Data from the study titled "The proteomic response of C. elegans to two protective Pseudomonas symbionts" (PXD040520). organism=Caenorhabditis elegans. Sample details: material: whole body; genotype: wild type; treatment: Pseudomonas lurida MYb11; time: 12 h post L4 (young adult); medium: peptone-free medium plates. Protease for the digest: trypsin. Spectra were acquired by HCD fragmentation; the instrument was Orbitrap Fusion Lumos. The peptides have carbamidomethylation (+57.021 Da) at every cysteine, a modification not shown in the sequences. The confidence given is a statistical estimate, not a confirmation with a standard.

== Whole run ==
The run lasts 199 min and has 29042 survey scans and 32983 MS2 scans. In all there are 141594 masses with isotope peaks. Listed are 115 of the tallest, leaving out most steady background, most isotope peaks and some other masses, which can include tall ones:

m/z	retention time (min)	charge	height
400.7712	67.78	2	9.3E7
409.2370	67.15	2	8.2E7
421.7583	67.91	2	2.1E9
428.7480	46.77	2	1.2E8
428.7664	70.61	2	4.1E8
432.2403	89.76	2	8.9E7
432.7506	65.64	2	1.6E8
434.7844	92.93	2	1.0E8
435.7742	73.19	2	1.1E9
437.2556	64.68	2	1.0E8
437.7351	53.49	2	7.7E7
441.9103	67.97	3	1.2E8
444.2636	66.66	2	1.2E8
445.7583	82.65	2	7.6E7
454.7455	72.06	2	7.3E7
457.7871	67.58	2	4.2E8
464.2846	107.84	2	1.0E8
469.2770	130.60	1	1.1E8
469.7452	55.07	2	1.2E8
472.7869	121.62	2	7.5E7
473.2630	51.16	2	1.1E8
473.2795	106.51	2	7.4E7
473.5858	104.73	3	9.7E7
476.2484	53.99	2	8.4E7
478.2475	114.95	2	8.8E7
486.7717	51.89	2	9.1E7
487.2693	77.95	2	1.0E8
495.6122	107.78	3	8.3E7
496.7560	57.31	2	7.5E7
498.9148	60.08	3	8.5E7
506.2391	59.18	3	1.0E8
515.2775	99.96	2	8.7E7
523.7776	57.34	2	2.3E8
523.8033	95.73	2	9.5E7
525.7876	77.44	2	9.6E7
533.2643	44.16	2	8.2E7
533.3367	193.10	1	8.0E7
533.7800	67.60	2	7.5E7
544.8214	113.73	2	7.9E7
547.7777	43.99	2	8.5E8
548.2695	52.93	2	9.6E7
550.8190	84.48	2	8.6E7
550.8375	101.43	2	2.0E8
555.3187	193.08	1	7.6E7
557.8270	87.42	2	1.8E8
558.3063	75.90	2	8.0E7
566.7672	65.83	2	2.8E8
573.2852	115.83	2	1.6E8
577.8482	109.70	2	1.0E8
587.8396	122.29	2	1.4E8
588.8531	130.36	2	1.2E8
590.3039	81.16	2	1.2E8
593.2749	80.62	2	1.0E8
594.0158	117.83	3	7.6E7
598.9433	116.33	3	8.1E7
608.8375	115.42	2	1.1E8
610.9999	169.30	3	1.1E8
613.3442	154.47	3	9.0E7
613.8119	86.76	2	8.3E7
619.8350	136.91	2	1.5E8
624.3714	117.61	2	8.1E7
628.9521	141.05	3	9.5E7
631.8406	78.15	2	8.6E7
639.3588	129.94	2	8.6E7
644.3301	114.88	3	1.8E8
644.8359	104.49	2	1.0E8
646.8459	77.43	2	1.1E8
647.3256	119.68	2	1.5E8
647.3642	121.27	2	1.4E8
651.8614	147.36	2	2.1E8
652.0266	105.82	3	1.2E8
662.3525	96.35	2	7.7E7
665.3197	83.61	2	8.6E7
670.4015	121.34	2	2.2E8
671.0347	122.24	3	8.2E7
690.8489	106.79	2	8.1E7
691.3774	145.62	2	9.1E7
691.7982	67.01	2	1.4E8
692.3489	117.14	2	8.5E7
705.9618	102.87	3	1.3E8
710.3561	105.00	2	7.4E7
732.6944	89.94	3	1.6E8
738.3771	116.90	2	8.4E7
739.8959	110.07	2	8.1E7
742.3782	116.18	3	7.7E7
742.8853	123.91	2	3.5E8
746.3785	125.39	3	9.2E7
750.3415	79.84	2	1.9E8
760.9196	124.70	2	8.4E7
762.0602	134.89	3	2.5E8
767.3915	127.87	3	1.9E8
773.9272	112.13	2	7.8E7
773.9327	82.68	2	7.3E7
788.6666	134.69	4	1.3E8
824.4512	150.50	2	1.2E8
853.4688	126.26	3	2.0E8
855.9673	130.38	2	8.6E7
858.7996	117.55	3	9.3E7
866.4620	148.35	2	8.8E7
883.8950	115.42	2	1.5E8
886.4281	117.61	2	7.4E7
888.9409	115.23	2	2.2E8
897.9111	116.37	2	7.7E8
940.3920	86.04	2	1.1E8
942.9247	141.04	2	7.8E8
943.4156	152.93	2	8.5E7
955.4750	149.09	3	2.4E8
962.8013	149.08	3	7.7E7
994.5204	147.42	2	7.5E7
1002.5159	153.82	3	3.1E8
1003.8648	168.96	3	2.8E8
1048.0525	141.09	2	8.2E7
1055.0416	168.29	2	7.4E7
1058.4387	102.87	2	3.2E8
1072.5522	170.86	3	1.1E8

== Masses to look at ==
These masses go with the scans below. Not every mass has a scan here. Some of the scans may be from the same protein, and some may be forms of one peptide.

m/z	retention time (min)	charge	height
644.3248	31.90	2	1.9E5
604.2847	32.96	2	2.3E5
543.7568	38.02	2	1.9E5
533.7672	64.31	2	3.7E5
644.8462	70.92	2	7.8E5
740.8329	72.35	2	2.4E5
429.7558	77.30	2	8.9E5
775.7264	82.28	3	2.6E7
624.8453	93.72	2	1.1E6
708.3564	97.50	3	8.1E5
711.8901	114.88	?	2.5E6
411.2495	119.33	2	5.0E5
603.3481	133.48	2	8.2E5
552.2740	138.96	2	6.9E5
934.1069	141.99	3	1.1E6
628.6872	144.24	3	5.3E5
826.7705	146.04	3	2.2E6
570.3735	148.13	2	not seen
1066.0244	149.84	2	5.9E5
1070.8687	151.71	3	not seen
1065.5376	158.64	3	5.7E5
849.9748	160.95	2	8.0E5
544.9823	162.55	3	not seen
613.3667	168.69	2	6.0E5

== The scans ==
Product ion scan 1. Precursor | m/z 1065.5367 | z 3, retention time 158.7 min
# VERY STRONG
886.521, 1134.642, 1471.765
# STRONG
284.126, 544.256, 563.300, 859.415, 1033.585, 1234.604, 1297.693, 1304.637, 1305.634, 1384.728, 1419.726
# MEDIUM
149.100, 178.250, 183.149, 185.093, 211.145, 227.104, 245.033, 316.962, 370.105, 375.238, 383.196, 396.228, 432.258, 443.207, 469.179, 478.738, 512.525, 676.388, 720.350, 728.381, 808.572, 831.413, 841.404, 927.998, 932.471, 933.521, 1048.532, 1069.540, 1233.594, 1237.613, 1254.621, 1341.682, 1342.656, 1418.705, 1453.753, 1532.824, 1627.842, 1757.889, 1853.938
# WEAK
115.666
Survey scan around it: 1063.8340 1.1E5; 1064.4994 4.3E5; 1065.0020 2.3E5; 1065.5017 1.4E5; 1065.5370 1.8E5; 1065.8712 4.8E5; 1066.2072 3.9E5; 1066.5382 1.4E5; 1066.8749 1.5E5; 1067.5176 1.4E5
Call: ASFHTPFAPLGQSPEGVSSYTFPLIMGSLR
Confidence: 99%
Alternative assignments: none in contention
Source protein: Delta(3),Delta(2)-enoyl-CoA isomerase (ech-4, Q09603)
Ion assignments: 886.521 [y8] | 1471.765 [y13] | 1134.642 [y10] | 1033.585 [y9] | 859.415 [b8] | 1297.693 [y11] | 1384.728 [y12] | 544.256 [b5] | 284.126 [internal-PEG] | 563.300 [y5] | 1627.842 [y15] | 841.404 [b8-18] | 1853.938 [y17] | 1069.540 [b10] | 211.145 [internal-PL] | 1341.682 [b13] | 1254.621 [b12] | 375.238 [y3] | 383.196 [internal-PEGV] | 831.413 [a8] | 478.738 [b9^2] | 1237.613 [b12-17] | 676.388 [y6] | 1453.753 [y13-18] | 396.228 [internal-PLGQ] | 432.258 [y4] | 185.093 [internal-SP] | 183.149 [internal-PL-28] | 227.104 [internal-PE] | 443.207 [b4]

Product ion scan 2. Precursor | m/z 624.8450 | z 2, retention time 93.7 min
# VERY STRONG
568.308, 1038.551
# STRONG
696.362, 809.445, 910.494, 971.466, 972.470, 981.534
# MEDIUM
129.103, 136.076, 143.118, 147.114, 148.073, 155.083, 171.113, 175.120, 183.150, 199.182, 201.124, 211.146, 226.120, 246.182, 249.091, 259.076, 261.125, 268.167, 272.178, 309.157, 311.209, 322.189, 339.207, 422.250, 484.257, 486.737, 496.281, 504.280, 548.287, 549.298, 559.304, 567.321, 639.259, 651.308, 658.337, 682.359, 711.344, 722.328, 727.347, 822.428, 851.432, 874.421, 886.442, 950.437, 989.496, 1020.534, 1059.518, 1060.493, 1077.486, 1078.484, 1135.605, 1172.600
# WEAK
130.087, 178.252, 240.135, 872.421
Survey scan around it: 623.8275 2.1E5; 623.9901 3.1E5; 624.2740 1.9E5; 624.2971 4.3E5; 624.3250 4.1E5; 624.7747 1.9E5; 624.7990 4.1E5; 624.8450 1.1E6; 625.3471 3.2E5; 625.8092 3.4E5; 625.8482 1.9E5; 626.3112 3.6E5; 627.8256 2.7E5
Call: LPGATIEASYVK
Confidence: 99%
Alternative assignments: none in contention
Source protein: Adenine phosphoribosyltransferase (aprt-1, P91455)
Ion assignments: 568.308 [y11^2] | 1038.551 [y10] | 910.494 [y8] | 696.362 [y6] | 981.534 [y9] | 809.445 [y7] | 226.120 [internal-PGA] | 1135.605 [y11] | 559.304 [y11-18^2] | 183.150 [a2] | 567.321 [y5] | 211.146 [b2] | 155.083 [internal-PG] | 147.114 [y1] | 129.103 [y1-18] | 311.209 [a4] | 1020.534 [y10-18] | 136.076 [immonium Y] | 246.182 [y2] | 496.281 [y4] | 268.167 [b3] | 339.207 [b4] | 130.087 [y1-17]

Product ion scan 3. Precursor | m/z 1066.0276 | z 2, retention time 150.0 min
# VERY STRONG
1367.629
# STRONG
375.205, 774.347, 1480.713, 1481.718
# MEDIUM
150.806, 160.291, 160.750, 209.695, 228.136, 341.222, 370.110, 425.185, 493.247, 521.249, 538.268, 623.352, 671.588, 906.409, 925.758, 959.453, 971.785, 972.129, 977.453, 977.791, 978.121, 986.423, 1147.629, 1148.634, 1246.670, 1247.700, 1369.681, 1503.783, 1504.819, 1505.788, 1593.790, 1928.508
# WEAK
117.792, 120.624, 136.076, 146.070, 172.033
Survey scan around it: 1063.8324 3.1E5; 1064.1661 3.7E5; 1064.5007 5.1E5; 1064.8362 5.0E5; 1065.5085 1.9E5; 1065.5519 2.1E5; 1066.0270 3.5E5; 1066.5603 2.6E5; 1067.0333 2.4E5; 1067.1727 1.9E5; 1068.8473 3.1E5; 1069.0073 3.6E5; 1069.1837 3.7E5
Call: LNFYILPVANPDGYEYSR
Confidence: 90%
Alternative assignments: none in contention
Source protein: ShKT domain-containing protein (CELE_ZC434.9, G3MU29)
Ion assignments: 1367.629 [y12] | 774.347 [y6] | 1481.718 [y13 isotope] | 375.205 [b3] | 1480.713 [y13] | 228.136 [b2] | 986.423 [y8] | 538.268 [b4] | 425.185 [internal-NFY] | 1593.790 [y14] | 136.076 [immonium Y]

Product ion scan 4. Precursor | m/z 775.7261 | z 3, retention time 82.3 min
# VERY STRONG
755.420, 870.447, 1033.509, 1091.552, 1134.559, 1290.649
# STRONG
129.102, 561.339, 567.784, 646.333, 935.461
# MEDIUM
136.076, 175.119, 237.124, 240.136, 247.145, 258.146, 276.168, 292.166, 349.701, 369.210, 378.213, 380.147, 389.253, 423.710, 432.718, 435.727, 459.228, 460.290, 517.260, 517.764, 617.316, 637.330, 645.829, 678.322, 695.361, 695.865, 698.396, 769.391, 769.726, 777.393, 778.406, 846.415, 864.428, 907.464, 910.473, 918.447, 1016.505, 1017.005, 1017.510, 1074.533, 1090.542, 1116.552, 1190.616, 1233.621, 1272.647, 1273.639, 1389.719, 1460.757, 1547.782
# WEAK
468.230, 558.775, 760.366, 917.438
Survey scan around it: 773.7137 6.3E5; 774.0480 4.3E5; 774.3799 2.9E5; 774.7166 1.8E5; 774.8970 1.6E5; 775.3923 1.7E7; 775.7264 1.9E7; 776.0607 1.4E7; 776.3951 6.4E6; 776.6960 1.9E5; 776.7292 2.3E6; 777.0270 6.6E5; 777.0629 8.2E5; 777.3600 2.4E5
Call: no confident match

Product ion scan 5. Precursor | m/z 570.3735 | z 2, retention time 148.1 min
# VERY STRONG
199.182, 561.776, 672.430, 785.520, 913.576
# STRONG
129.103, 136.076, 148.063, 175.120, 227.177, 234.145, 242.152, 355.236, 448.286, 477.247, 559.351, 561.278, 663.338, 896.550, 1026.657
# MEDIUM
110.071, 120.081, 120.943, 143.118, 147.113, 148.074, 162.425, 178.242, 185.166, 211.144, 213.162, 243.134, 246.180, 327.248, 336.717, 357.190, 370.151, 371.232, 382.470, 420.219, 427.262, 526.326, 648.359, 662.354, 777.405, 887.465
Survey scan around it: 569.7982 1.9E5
Call: ILQILAEIVK
Confidence: 99%
Alternative assignments: none in contention
Source protein: HECT-type E3 ubiquitin transferase (eel-1, U4PBY0)
Ion assignments: 199.182 [a2] | 913.576 [y8] | 785.520 [y7] | 672.430 [y6] | 448.286 [y8-18^2] | 355.236 [b3] | 559.351 [y5] | 227.177 [b2] | 242.152 [internal-LQ] | 896.550 [y8-17] | 129.103 [y1-18] | 1026.657 [y9] | 147.113 [y1] | 185.166 [internal-IV-28] | 336.717 [y6^2] | 246.180 [y2] | 243.134 [internal-EI] | 213.162 [internal-IV]

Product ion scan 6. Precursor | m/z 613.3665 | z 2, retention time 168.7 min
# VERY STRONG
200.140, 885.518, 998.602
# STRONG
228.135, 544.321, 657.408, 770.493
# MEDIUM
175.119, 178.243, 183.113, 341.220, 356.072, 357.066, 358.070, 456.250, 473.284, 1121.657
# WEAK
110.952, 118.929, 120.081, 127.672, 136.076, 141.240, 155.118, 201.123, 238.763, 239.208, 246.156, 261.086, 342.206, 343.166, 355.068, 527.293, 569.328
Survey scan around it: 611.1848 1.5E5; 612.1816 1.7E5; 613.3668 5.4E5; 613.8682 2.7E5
Call: NILDLLANIAR
Confidence: 99%
Alternative assignments: none in contention
Source protein: HECT-type E3 ubiquitin transferase (eel-1, U4PBY0)
Ion assignments: 998.602 [y9] | 200.140 [a2] | 885.518 [y8] | 228.135 [b2] | 770.493 [y7] | 657.408 [y6] | 544.321 [y5] | 456.250 [b4] | 473.284 [y4] | 175.119 [y1] | 341.220 [b3] | 246.156 [y2] | 342.206 [internal-ILD] | 569.328 [b5] | 527.293 [y5-17]

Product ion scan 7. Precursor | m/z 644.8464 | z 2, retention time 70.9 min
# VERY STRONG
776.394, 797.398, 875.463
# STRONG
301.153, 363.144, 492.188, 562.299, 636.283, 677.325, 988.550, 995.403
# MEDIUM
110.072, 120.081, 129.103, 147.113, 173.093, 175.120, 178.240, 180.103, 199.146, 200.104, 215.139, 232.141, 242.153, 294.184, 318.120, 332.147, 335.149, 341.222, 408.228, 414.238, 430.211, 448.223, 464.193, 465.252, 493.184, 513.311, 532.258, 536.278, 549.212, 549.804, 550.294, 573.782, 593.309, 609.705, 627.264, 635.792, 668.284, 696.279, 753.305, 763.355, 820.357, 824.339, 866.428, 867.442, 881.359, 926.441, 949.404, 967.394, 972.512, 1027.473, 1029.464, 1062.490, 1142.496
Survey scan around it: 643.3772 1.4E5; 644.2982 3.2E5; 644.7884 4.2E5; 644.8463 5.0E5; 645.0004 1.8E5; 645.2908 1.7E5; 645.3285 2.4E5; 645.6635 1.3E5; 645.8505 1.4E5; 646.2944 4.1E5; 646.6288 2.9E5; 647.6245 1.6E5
Call: TAQLVVDTSAAGR
Confidence: 99%
Alternative assignments: none in contention
Source protein: HECT-type E3 ubiquitin transferase (eel-1, U4PBY0)
Ion assignments: 776.394 [y8] | 875.463 [y9] | 988.550 [y10] | 301.153 [b3] | 677.325 [y7] | 562.299 [y6] | 414.238 [b4] | 549.804 [y11-18^2] | 173.093 [b2] | 200.104 [internal-AAG] | 341.222 [internal-QLV] | 513.311 [b5] | 550.294 [y11-17^2] | 232.141 [y2] | 175.120 [y1]

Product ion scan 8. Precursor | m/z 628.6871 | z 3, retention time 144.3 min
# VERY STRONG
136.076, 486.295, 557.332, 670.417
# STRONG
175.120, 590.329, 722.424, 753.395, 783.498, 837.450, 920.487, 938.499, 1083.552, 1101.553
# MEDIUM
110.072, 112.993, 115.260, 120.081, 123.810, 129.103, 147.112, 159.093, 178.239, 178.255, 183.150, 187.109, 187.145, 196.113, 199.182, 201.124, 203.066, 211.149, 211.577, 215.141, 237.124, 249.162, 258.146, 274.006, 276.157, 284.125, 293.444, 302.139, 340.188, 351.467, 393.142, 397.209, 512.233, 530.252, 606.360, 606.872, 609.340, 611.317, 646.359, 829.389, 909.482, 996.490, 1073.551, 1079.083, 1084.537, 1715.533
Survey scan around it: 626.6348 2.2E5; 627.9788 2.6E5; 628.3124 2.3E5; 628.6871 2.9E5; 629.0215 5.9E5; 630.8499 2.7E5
Call: SALHSLIDTYIIAPIEK
Confidence: 99%
Alternative assignments: none in contention
Source protein: HECT-type E3 ubiquitin transferase (eel-1, U4PBY0)
Ion assignments: 486.295 [y4] | 670.417 [y6] | 557.332 [y5] | 136.076 [immonium Y] | 938.499 [b9] | 920.487 [b9-18] | 783.498 [y7] | 1083.552 [b10-18] | 837.450 [b8] | 722.424 [b7] | 1101.553 [b10] | 609.340 [b6] | 340.188 [internal-PIE] | 276.157 [y2] | 258.146 [y2-18] | 201.124 [internal-SL] | 147.112 [y1] | 129.103 [y1-18] | 110.072 [immonium H]

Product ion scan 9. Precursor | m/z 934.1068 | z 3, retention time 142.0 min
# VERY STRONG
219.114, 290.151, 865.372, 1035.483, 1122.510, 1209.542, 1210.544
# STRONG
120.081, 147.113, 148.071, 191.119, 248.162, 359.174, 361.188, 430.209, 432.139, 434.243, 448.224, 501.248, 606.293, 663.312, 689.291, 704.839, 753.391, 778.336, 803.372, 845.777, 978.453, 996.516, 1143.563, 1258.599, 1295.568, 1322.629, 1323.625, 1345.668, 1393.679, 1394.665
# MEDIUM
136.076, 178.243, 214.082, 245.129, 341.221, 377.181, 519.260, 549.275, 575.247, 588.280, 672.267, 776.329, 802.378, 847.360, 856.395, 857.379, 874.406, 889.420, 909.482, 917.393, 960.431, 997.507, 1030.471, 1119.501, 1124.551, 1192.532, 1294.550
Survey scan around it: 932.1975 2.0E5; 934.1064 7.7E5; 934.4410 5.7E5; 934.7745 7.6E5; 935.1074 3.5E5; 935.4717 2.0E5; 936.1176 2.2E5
Call: AFAASASPDTFNNLAISSGISDNDWTK
Confidence: 99%
Alternative assignments: none in contention
Source protein: GMP reductase (gmpr-1, O16294)
Ion assignments: 1210.544 [y11 isotope] | 1209.542 [y11] | 865.372 [y7] | 290.151 [b3] | 219.114 [b2] | 1035.483 [y9] | 1122.510 [y10] | 434.243 [y3] | 1323.625 [y12 isotope] | 191.119 [a2] | 361.188 [b4] | 1393.679 [y13] | 663.312 [y5] | 430.209 [b5-18] | 120.081 [immonium F] | 1322.629 [y12] | 448.224 [b5] | 689.291 [internal-PDTFNN] | 501.248 [b6-18] | 248.162 [y2] | 606.293 [b7] | 778.336 [y6] | 978.453 [y8] | 147.113 [y1] | 432.139 [internal-SDND] | 519.260 [b6] | 802.378 [y15-17^2] | 1192.532 [y11-17] | 549.275 [y4] | 377.181 [internal-FAAS] | 588.280 [b7-18] | 575.247 [internal-PDTFN] | 847.360 [y7-18]

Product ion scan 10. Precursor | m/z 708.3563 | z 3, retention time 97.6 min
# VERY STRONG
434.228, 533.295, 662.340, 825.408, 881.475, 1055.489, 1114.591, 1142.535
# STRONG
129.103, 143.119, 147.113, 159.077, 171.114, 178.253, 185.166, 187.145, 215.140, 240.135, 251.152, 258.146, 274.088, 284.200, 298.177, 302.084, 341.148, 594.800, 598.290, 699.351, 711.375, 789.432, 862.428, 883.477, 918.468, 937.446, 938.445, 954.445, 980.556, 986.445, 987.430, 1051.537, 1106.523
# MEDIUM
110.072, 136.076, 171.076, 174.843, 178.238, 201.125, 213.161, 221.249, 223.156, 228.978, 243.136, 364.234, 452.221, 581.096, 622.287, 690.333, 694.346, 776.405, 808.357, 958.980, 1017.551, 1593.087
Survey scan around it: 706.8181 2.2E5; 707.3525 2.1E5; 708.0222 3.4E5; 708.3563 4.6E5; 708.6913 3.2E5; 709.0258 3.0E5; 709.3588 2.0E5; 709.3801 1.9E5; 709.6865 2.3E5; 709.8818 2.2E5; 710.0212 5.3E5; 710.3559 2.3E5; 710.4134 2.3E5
Call: no peptide assigned
Seems to contain ions of: GLLEKPDQVSTEYEVGTEK/3 at m/z 708.02, with 147.113 [y1] | 171.114 [b2] | 434.228 [y4] | 533.295 [y5] | 662.340 [y6] | 881.475 [b8] | 954.445 [y8] | 1055.489 [y9]

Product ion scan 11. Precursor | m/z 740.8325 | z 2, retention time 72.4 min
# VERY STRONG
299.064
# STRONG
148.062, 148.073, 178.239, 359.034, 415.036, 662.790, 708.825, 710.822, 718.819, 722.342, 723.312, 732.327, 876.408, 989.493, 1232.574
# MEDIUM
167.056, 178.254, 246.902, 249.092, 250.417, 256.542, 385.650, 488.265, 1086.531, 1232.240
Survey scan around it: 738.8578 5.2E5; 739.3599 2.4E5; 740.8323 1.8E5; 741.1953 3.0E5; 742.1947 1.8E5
Call: TM[Oxidation]NELSGDLEAER
Confidence: 90%
Alternative assignments: none in contention
Source protein: SWI/SNF chromatin-remodeling accessory subunit 2 (swsn-2.2, O02101)
Ion assignments: 732.327 [precursor-17^2] | 1232.574 [y11] | 876.408 [y8] | 989.493 [y9] | 249.092 [b2]

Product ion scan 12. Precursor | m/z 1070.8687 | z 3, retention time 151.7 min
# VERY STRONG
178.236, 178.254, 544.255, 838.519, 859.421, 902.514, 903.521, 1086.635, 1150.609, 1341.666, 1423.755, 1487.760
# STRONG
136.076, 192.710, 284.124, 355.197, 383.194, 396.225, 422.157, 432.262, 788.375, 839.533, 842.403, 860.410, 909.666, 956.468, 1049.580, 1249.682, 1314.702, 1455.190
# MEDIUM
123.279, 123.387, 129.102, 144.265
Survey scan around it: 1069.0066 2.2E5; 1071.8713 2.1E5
Against scan 1, the neutral mass is about 16.00 Da heavier. Recurring here: that scan's b5, b8, b13 and y4. Shifted by that mass: that scan's y8 to 902.514, y9 to 1049.580, y13 to 1487.760.
Call: ASFHTPFAPLGQSPEGVSSYTFPLIM[Oxidation]GSLR
Confidence: 90%
Alternative assignments: none in contention
Source protein: Delta(3),Delta(2)-enoyl-CoA isomerase (ech-4, Q09603)
Ion assignments: 903.521 [y8 isotope] | 544.255 [b5] | 902.514 [y8] | 838.519 [y8-64] | 1423.755 [y13-64] | 1086.635 [y10-64] | 859.421 [b8] | 1487.760 [y13] | 1341.666 [b13] | 1049.580 [y9] | 284.124 [internal-PEG] | 788.375 [b7] | 432.262 [y4] | 956.468 [b9] | 396.225 [internal-PLGQ] | 383.194 [internal-PEGV] | 136.076 [immonium Y]

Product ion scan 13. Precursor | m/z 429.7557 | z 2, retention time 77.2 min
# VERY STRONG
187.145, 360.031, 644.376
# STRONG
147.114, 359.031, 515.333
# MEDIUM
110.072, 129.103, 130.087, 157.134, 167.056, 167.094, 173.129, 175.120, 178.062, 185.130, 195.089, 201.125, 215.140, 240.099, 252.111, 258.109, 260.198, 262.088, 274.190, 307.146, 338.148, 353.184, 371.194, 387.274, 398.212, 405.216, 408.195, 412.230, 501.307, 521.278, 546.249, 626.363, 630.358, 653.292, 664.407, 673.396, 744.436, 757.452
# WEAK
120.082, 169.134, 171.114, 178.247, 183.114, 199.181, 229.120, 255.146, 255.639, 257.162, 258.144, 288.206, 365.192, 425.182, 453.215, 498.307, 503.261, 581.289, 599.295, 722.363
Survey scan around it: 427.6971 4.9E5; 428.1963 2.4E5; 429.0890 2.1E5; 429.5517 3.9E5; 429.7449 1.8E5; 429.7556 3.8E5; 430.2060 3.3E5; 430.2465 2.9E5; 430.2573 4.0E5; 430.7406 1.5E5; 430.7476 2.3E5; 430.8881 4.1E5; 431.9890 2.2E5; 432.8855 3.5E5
Call: TLEQLVR
Confidence: 99%
Alternative assignments: none in contention
Source protein: Trimeric intracellular cation channel type 1B.1 (tric-1B.1, Q9NA75)
Ion assignments: 644.376 [y5] | 187.145 [a2] | 515.333 [y4] | 215.140 [b2] | 175.120 [y1] | 387.274 [y3] | 626.363 [y5-18] | 353.184 [internal-LEQ-18] | 371.194 [internal-LEQ] | 274.190 [y2] | 257.162 [y2-17] | 498.307 [y4-17]

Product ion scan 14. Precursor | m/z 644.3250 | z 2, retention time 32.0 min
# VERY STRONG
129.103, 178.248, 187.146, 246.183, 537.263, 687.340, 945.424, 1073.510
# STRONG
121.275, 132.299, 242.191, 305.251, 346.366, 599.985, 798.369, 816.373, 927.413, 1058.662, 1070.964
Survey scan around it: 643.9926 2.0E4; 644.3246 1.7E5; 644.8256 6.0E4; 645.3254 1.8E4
Call: TLKEEPDNDVK
Confidence: 99%
Alternative assignments: none in contention
Source protein: Delta(3),Delta(2)-enoyl-CoA isomerase (ech-4, Q09603)
Ion assignments: 537.263 [y9^2] | 945.424 [y8] | 687.340 [y6] | 187.146 [a2] | 1073.510 [y9] | 129.103 [y1-18] | 246.183 [y2] | 816.373 [y7] | 798.369 [y7-18] | 927.413 [y8-18]

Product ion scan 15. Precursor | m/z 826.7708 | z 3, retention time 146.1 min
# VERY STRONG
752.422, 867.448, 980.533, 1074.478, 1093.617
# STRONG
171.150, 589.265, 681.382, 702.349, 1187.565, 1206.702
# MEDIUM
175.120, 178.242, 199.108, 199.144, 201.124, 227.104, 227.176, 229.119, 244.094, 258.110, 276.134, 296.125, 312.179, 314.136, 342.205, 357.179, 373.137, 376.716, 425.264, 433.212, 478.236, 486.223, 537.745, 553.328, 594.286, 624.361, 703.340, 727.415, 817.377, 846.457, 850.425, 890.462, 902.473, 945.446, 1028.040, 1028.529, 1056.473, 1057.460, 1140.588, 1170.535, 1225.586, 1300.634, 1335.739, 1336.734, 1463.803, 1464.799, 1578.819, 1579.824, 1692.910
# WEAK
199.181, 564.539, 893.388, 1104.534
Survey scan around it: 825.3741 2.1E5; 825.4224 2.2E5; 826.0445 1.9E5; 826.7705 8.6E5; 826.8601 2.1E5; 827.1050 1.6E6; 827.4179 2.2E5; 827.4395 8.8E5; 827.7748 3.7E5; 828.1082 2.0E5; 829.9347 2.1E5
Call: VVPESFQLDQEILLDAGAQLHR
Confidence: 99%
Alternative assignments: none in contention
Source protein: Trimeric intracellular cation channel type 1B.1 (tric-1B.1, Q9NA75)
Ion assignments: 867.448 [y8] | 980.533 [y9] | 752.422 [y7] | 1093.617 [y10] | 681.382 [y6] | 171.150 [a2] | 589.265 [internal-PESFQ] | 1206.702 [y11] | 702.349 [internal-PESFQL] | 227.104 [internal-PE] | 175.120 [y1] | 199.108 [internal-PE-28] | 1140.588 [y20^2] | 1579.824 [y14 isotope] | 624.361 [y5] | 314.136 [internal-PES] | 553.328 [y4] | 312.179 [y2] | 201.124 [internal-LD-28] | 342.205 [internal-LLD] | 376.716 [y7^2] | 373.137 [internal-DQE] | 199.144 [b2] | 1464.799 [y13 isotope] | 425.264 [y3] | 1463.803 [y13] | 1578.819 [y14] | 244.094 [internal-DQ] | 486.223 [internal-LDQE] | 1336.734 [y12 isotope] | 357.179 [internal-QLD] | 850.425 [y8-17] | 1335.739 [y12] | 276.134 [internal-FQ] | 229.119 [internal-LD] | 227.176 [internal-IL] | 258.110 [internal-QE] | 846.457 [y15^2] | 296.125 [internal-PES-18] | 199.181 [internal-IL-28]

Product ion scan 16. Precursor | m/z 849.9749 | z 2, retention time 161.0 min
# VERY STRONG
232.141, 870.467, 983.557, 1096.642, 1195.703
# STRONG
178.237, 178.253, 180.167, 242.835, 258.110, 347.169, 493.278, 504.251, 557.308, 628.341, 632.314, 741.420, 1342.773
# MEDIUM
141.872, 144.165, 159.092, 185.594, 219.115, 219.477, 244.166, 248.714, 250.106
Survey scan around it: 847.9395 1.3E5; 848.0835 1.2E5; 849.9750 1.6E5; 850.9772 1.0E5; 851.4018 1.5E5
Call: VGEAFVLIELAPLN[Deamidated]GR
Confidence: 99%
Alternative assignments: none in contention
Source protein: Adenine phosphoribosyltransferase (aprt-1, P91455)
Ion assignments: 1096.642 [y10] | 232.141 [y2] | 983.557 [y9] | 870.467 [y8] | 1195.703 [y11] | 557.308 [y5] | 741.420 [y7] | 258.110 [internal-GEA] | 628.341 [y6] | 504.251 [b5] | 347.169 [y3] | 1342.773 [y12] | 219.115 [internal-AF]

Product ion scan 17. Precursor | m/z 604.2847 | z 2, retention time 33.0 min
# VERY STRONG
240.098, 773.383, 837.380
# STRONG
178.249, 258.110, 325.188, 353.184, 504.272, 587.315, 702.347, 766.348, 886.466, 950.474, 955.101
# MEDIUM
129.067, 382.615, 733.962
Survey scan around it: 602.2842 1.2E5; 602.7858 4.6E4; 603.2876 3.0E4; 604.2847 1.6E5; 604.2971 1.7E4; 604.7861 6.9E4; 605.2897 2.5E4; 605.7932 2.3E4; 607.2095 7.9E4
Call: EQIADM[Oxidation]ANTAK
Confidence: 90%
Alternative assignments: none in contention
Source protein: Delta(3),Delta(2)-enoyl-CoA isomerase (ech-4, Q09603)
Ion assignments: 837.380 [y8] | 773.383 [y8-64] | 240.098 [b2-18] | 258.110 [b2] | 353.184 [b3-18] | 766.348 [y7] | 950.474 [y9] | 886.466 [y9-64] | 702.347 [y7-64] | 587.315 [y6-64] | 504.272 [y5]

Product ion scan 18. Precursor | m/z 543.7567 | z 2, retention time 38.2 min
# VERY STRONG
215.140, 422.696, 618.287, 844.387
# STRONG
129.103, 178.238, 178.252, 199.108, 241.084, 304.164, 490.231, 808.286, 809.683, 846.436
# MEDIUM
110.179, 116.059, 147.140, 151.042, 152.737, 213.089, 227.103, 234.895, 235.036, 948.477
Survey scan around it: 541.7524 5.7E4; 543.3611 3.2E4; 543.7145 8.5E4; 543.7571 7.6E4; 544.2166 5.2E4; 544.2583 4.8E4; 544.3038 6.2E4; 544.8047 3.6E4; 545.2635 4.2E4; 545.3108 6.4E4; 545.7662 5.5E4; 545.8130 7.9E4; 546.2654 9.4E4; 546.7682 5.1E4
Call: EIPEQADER
Confidence: 99%
Alternative assignments: none in contention
Source protein: HECT-type E3 ubiquitin transferase (eel-1, U4PBY0)
Ion assignments: 844.387 [y7] | 422.696 [y7^2] | 618.287 [y5] | 215.140 [a2] | 304.164 [y2] | 199.108 [internal-PE-28] | 490.231 [y4] | 227.103 [internal-PE]

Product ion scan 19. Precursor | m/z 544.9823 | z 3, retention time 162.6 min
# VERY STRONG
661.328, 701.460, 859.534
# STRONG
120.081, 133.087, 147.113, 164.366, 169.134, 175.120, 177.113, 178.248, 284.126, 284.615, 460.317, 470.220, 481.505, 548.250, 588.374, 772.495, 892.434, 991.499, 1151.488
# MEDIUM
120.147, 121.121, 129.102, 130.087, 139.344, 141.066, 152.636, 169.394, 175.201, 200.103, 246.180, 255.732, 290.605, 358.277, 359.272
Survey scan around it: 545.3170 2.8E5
Call: GGAQYALLSALQTLVK
Confidence: 99%
Alternative assignments: none in contention
Source protein: HECT-type E3 ubiquitin transferase (eel-1, U4PBY0)
Ion assignments: 859.534 [y8] | 701.460 [y6] | 661.328 [b7] | 772.495 [y7] | 588.374 [y5] | 548.250 [b6] | 460.317 [y4] | 147.113 [y1] | 246.180 [y2] | 359.272 [y3] | 200.103 [internal-AQ] | 129.102 [y1-18] | 130.087 [y1-17]

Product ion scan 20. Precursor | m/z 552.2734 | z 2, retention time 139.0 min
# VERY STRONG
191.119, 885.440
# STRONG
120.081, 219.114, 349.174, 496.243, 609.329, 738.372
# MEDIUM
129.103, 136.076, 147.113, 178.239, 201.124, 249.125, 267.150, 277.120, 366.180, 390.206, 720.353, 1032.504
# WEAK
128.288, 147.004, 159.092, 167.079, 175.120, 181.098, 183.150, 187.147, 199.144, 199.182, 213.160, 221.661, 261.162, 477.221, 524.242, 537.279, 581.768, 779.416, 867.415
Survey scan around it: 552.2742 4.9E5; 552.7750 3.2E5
Call: AFFELFSDK
Confidence: 99%
Alternative assignments: none in contention
Source protein: HECT-type E3 ubiquitin transferase (eel-1, U4PBY0)
Ion assignments: 885.440 [y7] | 191.119 [a2] | 609.329 [y5] | 120.081 [immonium F] | 738.372 [y6] | 496.243 [y4] | 349.174 [y3] | 219.114 [b2] | 277.120 [internal-FE] | 390.206 [internal-FEL] | 249.125 [internal-FE-28] | 720.353 [y6-18] | 147.113 [y1] | 366.180 [b3] | 129.103 [y1-18] | 1032.504 [y8] | 261.162 [internal-LF] | 477.221 [b4-18]

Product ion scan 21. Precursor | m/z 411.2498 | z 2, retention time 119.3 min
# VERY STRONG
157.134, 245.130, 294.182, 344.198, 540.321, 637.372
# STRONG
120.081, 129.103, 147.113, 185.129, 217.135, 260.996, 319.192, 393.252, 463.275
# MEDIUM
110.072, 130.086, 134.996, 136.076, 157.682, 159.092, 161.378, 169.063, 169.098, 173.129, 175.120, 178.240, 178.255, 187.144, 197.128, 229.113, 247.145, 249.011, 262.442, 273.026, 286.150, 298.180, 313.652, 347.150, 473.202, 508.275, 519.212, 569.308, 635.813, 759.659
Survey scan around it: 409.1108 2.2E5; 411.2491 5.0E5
Call: ALPFVFK
Confidence: 99%
Alternative assignments: none in contention
Source protein: Sulfhydryl oxidase (CELE_F47B7.2, H2KZY5)
Ion assignments: 157.134 [a2] | 245.130 [internal-PF] | 637.372 [y5] | 294.182 [y2] | 344.198 [internal-PFV] | 540.321 [y4] | 217.135 [internal-PF-28] | 319.192 [y5^2] | 120.081 [immonium F] | 393.252 [y3] | 147.113 [y1] | 129.103 [y1-18] | 185.129 [b2] | 130.086 [y1-17] | 247.145 [internal-FV]

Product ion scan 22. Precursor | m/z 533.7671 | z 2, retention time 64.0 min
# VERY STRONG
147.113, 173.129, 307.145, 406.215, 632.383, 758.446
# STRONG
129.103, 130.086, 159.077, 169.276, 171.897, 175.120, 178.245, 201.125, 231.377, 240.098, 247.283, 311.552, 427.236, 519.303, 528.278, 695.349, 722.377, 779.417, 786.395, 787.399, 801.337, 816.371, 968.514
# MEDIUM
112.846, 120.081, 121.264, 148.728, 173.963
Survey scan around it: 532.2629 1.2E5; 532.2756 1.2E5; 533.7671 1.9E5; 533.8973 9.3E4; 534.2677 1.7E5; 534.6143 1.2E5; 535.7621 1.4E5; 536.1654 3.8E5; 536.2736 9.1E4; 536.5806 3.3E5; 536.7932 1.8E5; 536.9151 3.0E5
Call: ASEM[Oxidation]LLVCK
Confidence: 99%
Alternative assignments: none in contention
Source protein: Delta(3),Delta(2)-enoyl-CoA isomerase (ech-4, Q09603)
Ion assignments: 307.145 [y2] | 406.215 [y3] | 147.113 [y1] | 632.383 [y5] | 779.417 [y6] | 519.303 [y4] | 129.103 [y1-18] | 159.077 [b2] | 130.086 [y1-17]

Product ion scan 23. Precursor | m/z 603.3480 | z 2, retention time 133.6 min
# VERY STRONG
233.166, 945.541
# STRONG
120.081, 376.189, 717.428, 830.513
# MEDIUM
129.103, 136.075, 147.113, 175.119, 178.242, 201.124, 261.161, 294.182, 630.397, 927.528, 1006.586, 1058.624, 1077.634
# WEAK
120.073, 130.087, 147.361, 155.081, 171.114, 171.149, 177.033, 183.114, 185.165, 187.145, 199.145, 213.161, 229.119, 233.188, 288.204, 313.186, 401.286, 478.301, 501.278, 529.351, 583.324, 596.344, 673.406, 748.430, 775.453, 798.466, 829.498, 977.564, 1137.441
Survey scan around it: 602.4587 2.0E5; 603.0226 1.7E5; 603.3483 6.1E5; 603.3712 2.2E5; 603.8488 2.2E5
Call: FLDLSTQILR
Confidence: 99%
Alternative assignments: none in contention
Source protein: HECT-type E3 ubiquitin transferase (eel-1, U4PBY0)
Ion assignments: 945.541 [y8] | 233.166 [a2] | 717.428 [y6] | 120.081 [immonium F] | 830.513 [y7] | 376.189 [b3] | 261.161 [b2] | 630.397 [y5] | 1058.624 [y9] | 201.124 [internal-LS] | 175.119 [y1] | 927.528 [y8-18] | 401.286 [y3] | 229.119 [internal-LD] | 529.351 [y4] | 288.204 [y2] | 183.114 [internal-LS-18]

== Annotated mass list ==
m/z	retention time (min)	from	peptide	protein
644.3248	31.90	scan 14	TLKEEPDNDVK	ech-4
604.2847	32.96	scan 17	EQIADM[Oxidation]ANTAK	ech-4
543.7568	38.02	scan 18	EIPEQADER	eel-1
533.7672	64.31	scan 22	ASEM[Oxidation]LLVCK	ech-4
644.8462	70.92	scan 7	TAQLVVDTSAAGR	eel-1
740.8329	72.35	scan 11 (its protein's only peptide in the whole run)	TM[Oxidation]NELSGDLEAER	swsn-2.2 (rests on one peptide)
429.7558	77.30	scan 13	TLEQLVR	tric-1B.1
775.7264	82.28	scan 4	unlabelled	-
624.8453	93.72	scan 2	LPGATIEASYVK	aprt-1
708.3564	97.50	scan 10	unlabelled	-
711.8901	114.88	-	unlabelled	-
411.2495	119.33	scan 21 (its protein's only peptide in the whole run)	ALPFVFK	Sulfhydryl oxidase (H2KZY5) (rests on one peptide)
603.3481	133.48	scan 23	FLDLSTQILR	eel-1
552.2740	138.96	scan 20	AFFELFSDK	eel-1
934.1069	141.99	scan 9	AFAASASPDTFNNLAISSGISDNDWTK	gmpr-1
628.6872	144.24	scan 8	SALHSLIDTYIIAPIEK	eel-1
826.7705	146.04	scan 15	VVPESFQLDQEILLDAGAQLHR	tric-1B.1
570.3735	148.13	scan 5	ILQILAEIVK	eel-1
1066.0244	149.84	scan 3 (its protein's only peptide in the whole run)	LNFYILPVANPDGYEYSR	ShKT domain-containing protein (G3MU29) (rests on one peptide)
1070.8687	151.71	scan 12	ASFHTPFAPLGQSPEGVSSYTFPLIM[Oxidation]GSLR	ech-4
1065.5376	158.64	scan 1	ASFHTPFAPLGQSPEGVSSYTFPLIMGSLR	ech-4
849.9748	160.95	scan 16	VGEAFVLIELAPLN[Deamidated]GR	aprt-1
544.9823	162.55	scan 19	GGAQYALLSALQTLVK	eel-1
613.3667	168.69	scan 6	NILDLLANIAR	eel-1

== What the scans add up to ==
- Scans 1, 12, 14, 17 and 22: 4 peptides of Delta(3),Delta(2)-enoyl-CoA isomerase (ech-4, Q09603). These scans cover residues 38-48, 202-212 and 257-295 of its 385 residues.
- Scans 2 and 16: 2 peptides of Adenine phosphoribosyltransferase (aprt-1, P91455). These scans cover residues 95-106 and 153-168 of its 185 residues.
- Scans 5, 6, 7, 8, 18, 19, 20 and 23: 8 peptides of HECT-type E3 ubiquitin transferase (eel-1, U4PBY0). These scans cover residues 813-821, 1268-1276, 1880-1889, 2101-2110, 2128-2144, 3311-3321, 3521-3533 and 3574-3589 of its 4185 residues.
- Scans 13 and 15: 2 peptides of Trimeric intracellular cation channel type 1B.1 (tric-1B.1, Q9NA75). These scans cover residues 2-23 and 171-177 of its 295 residues.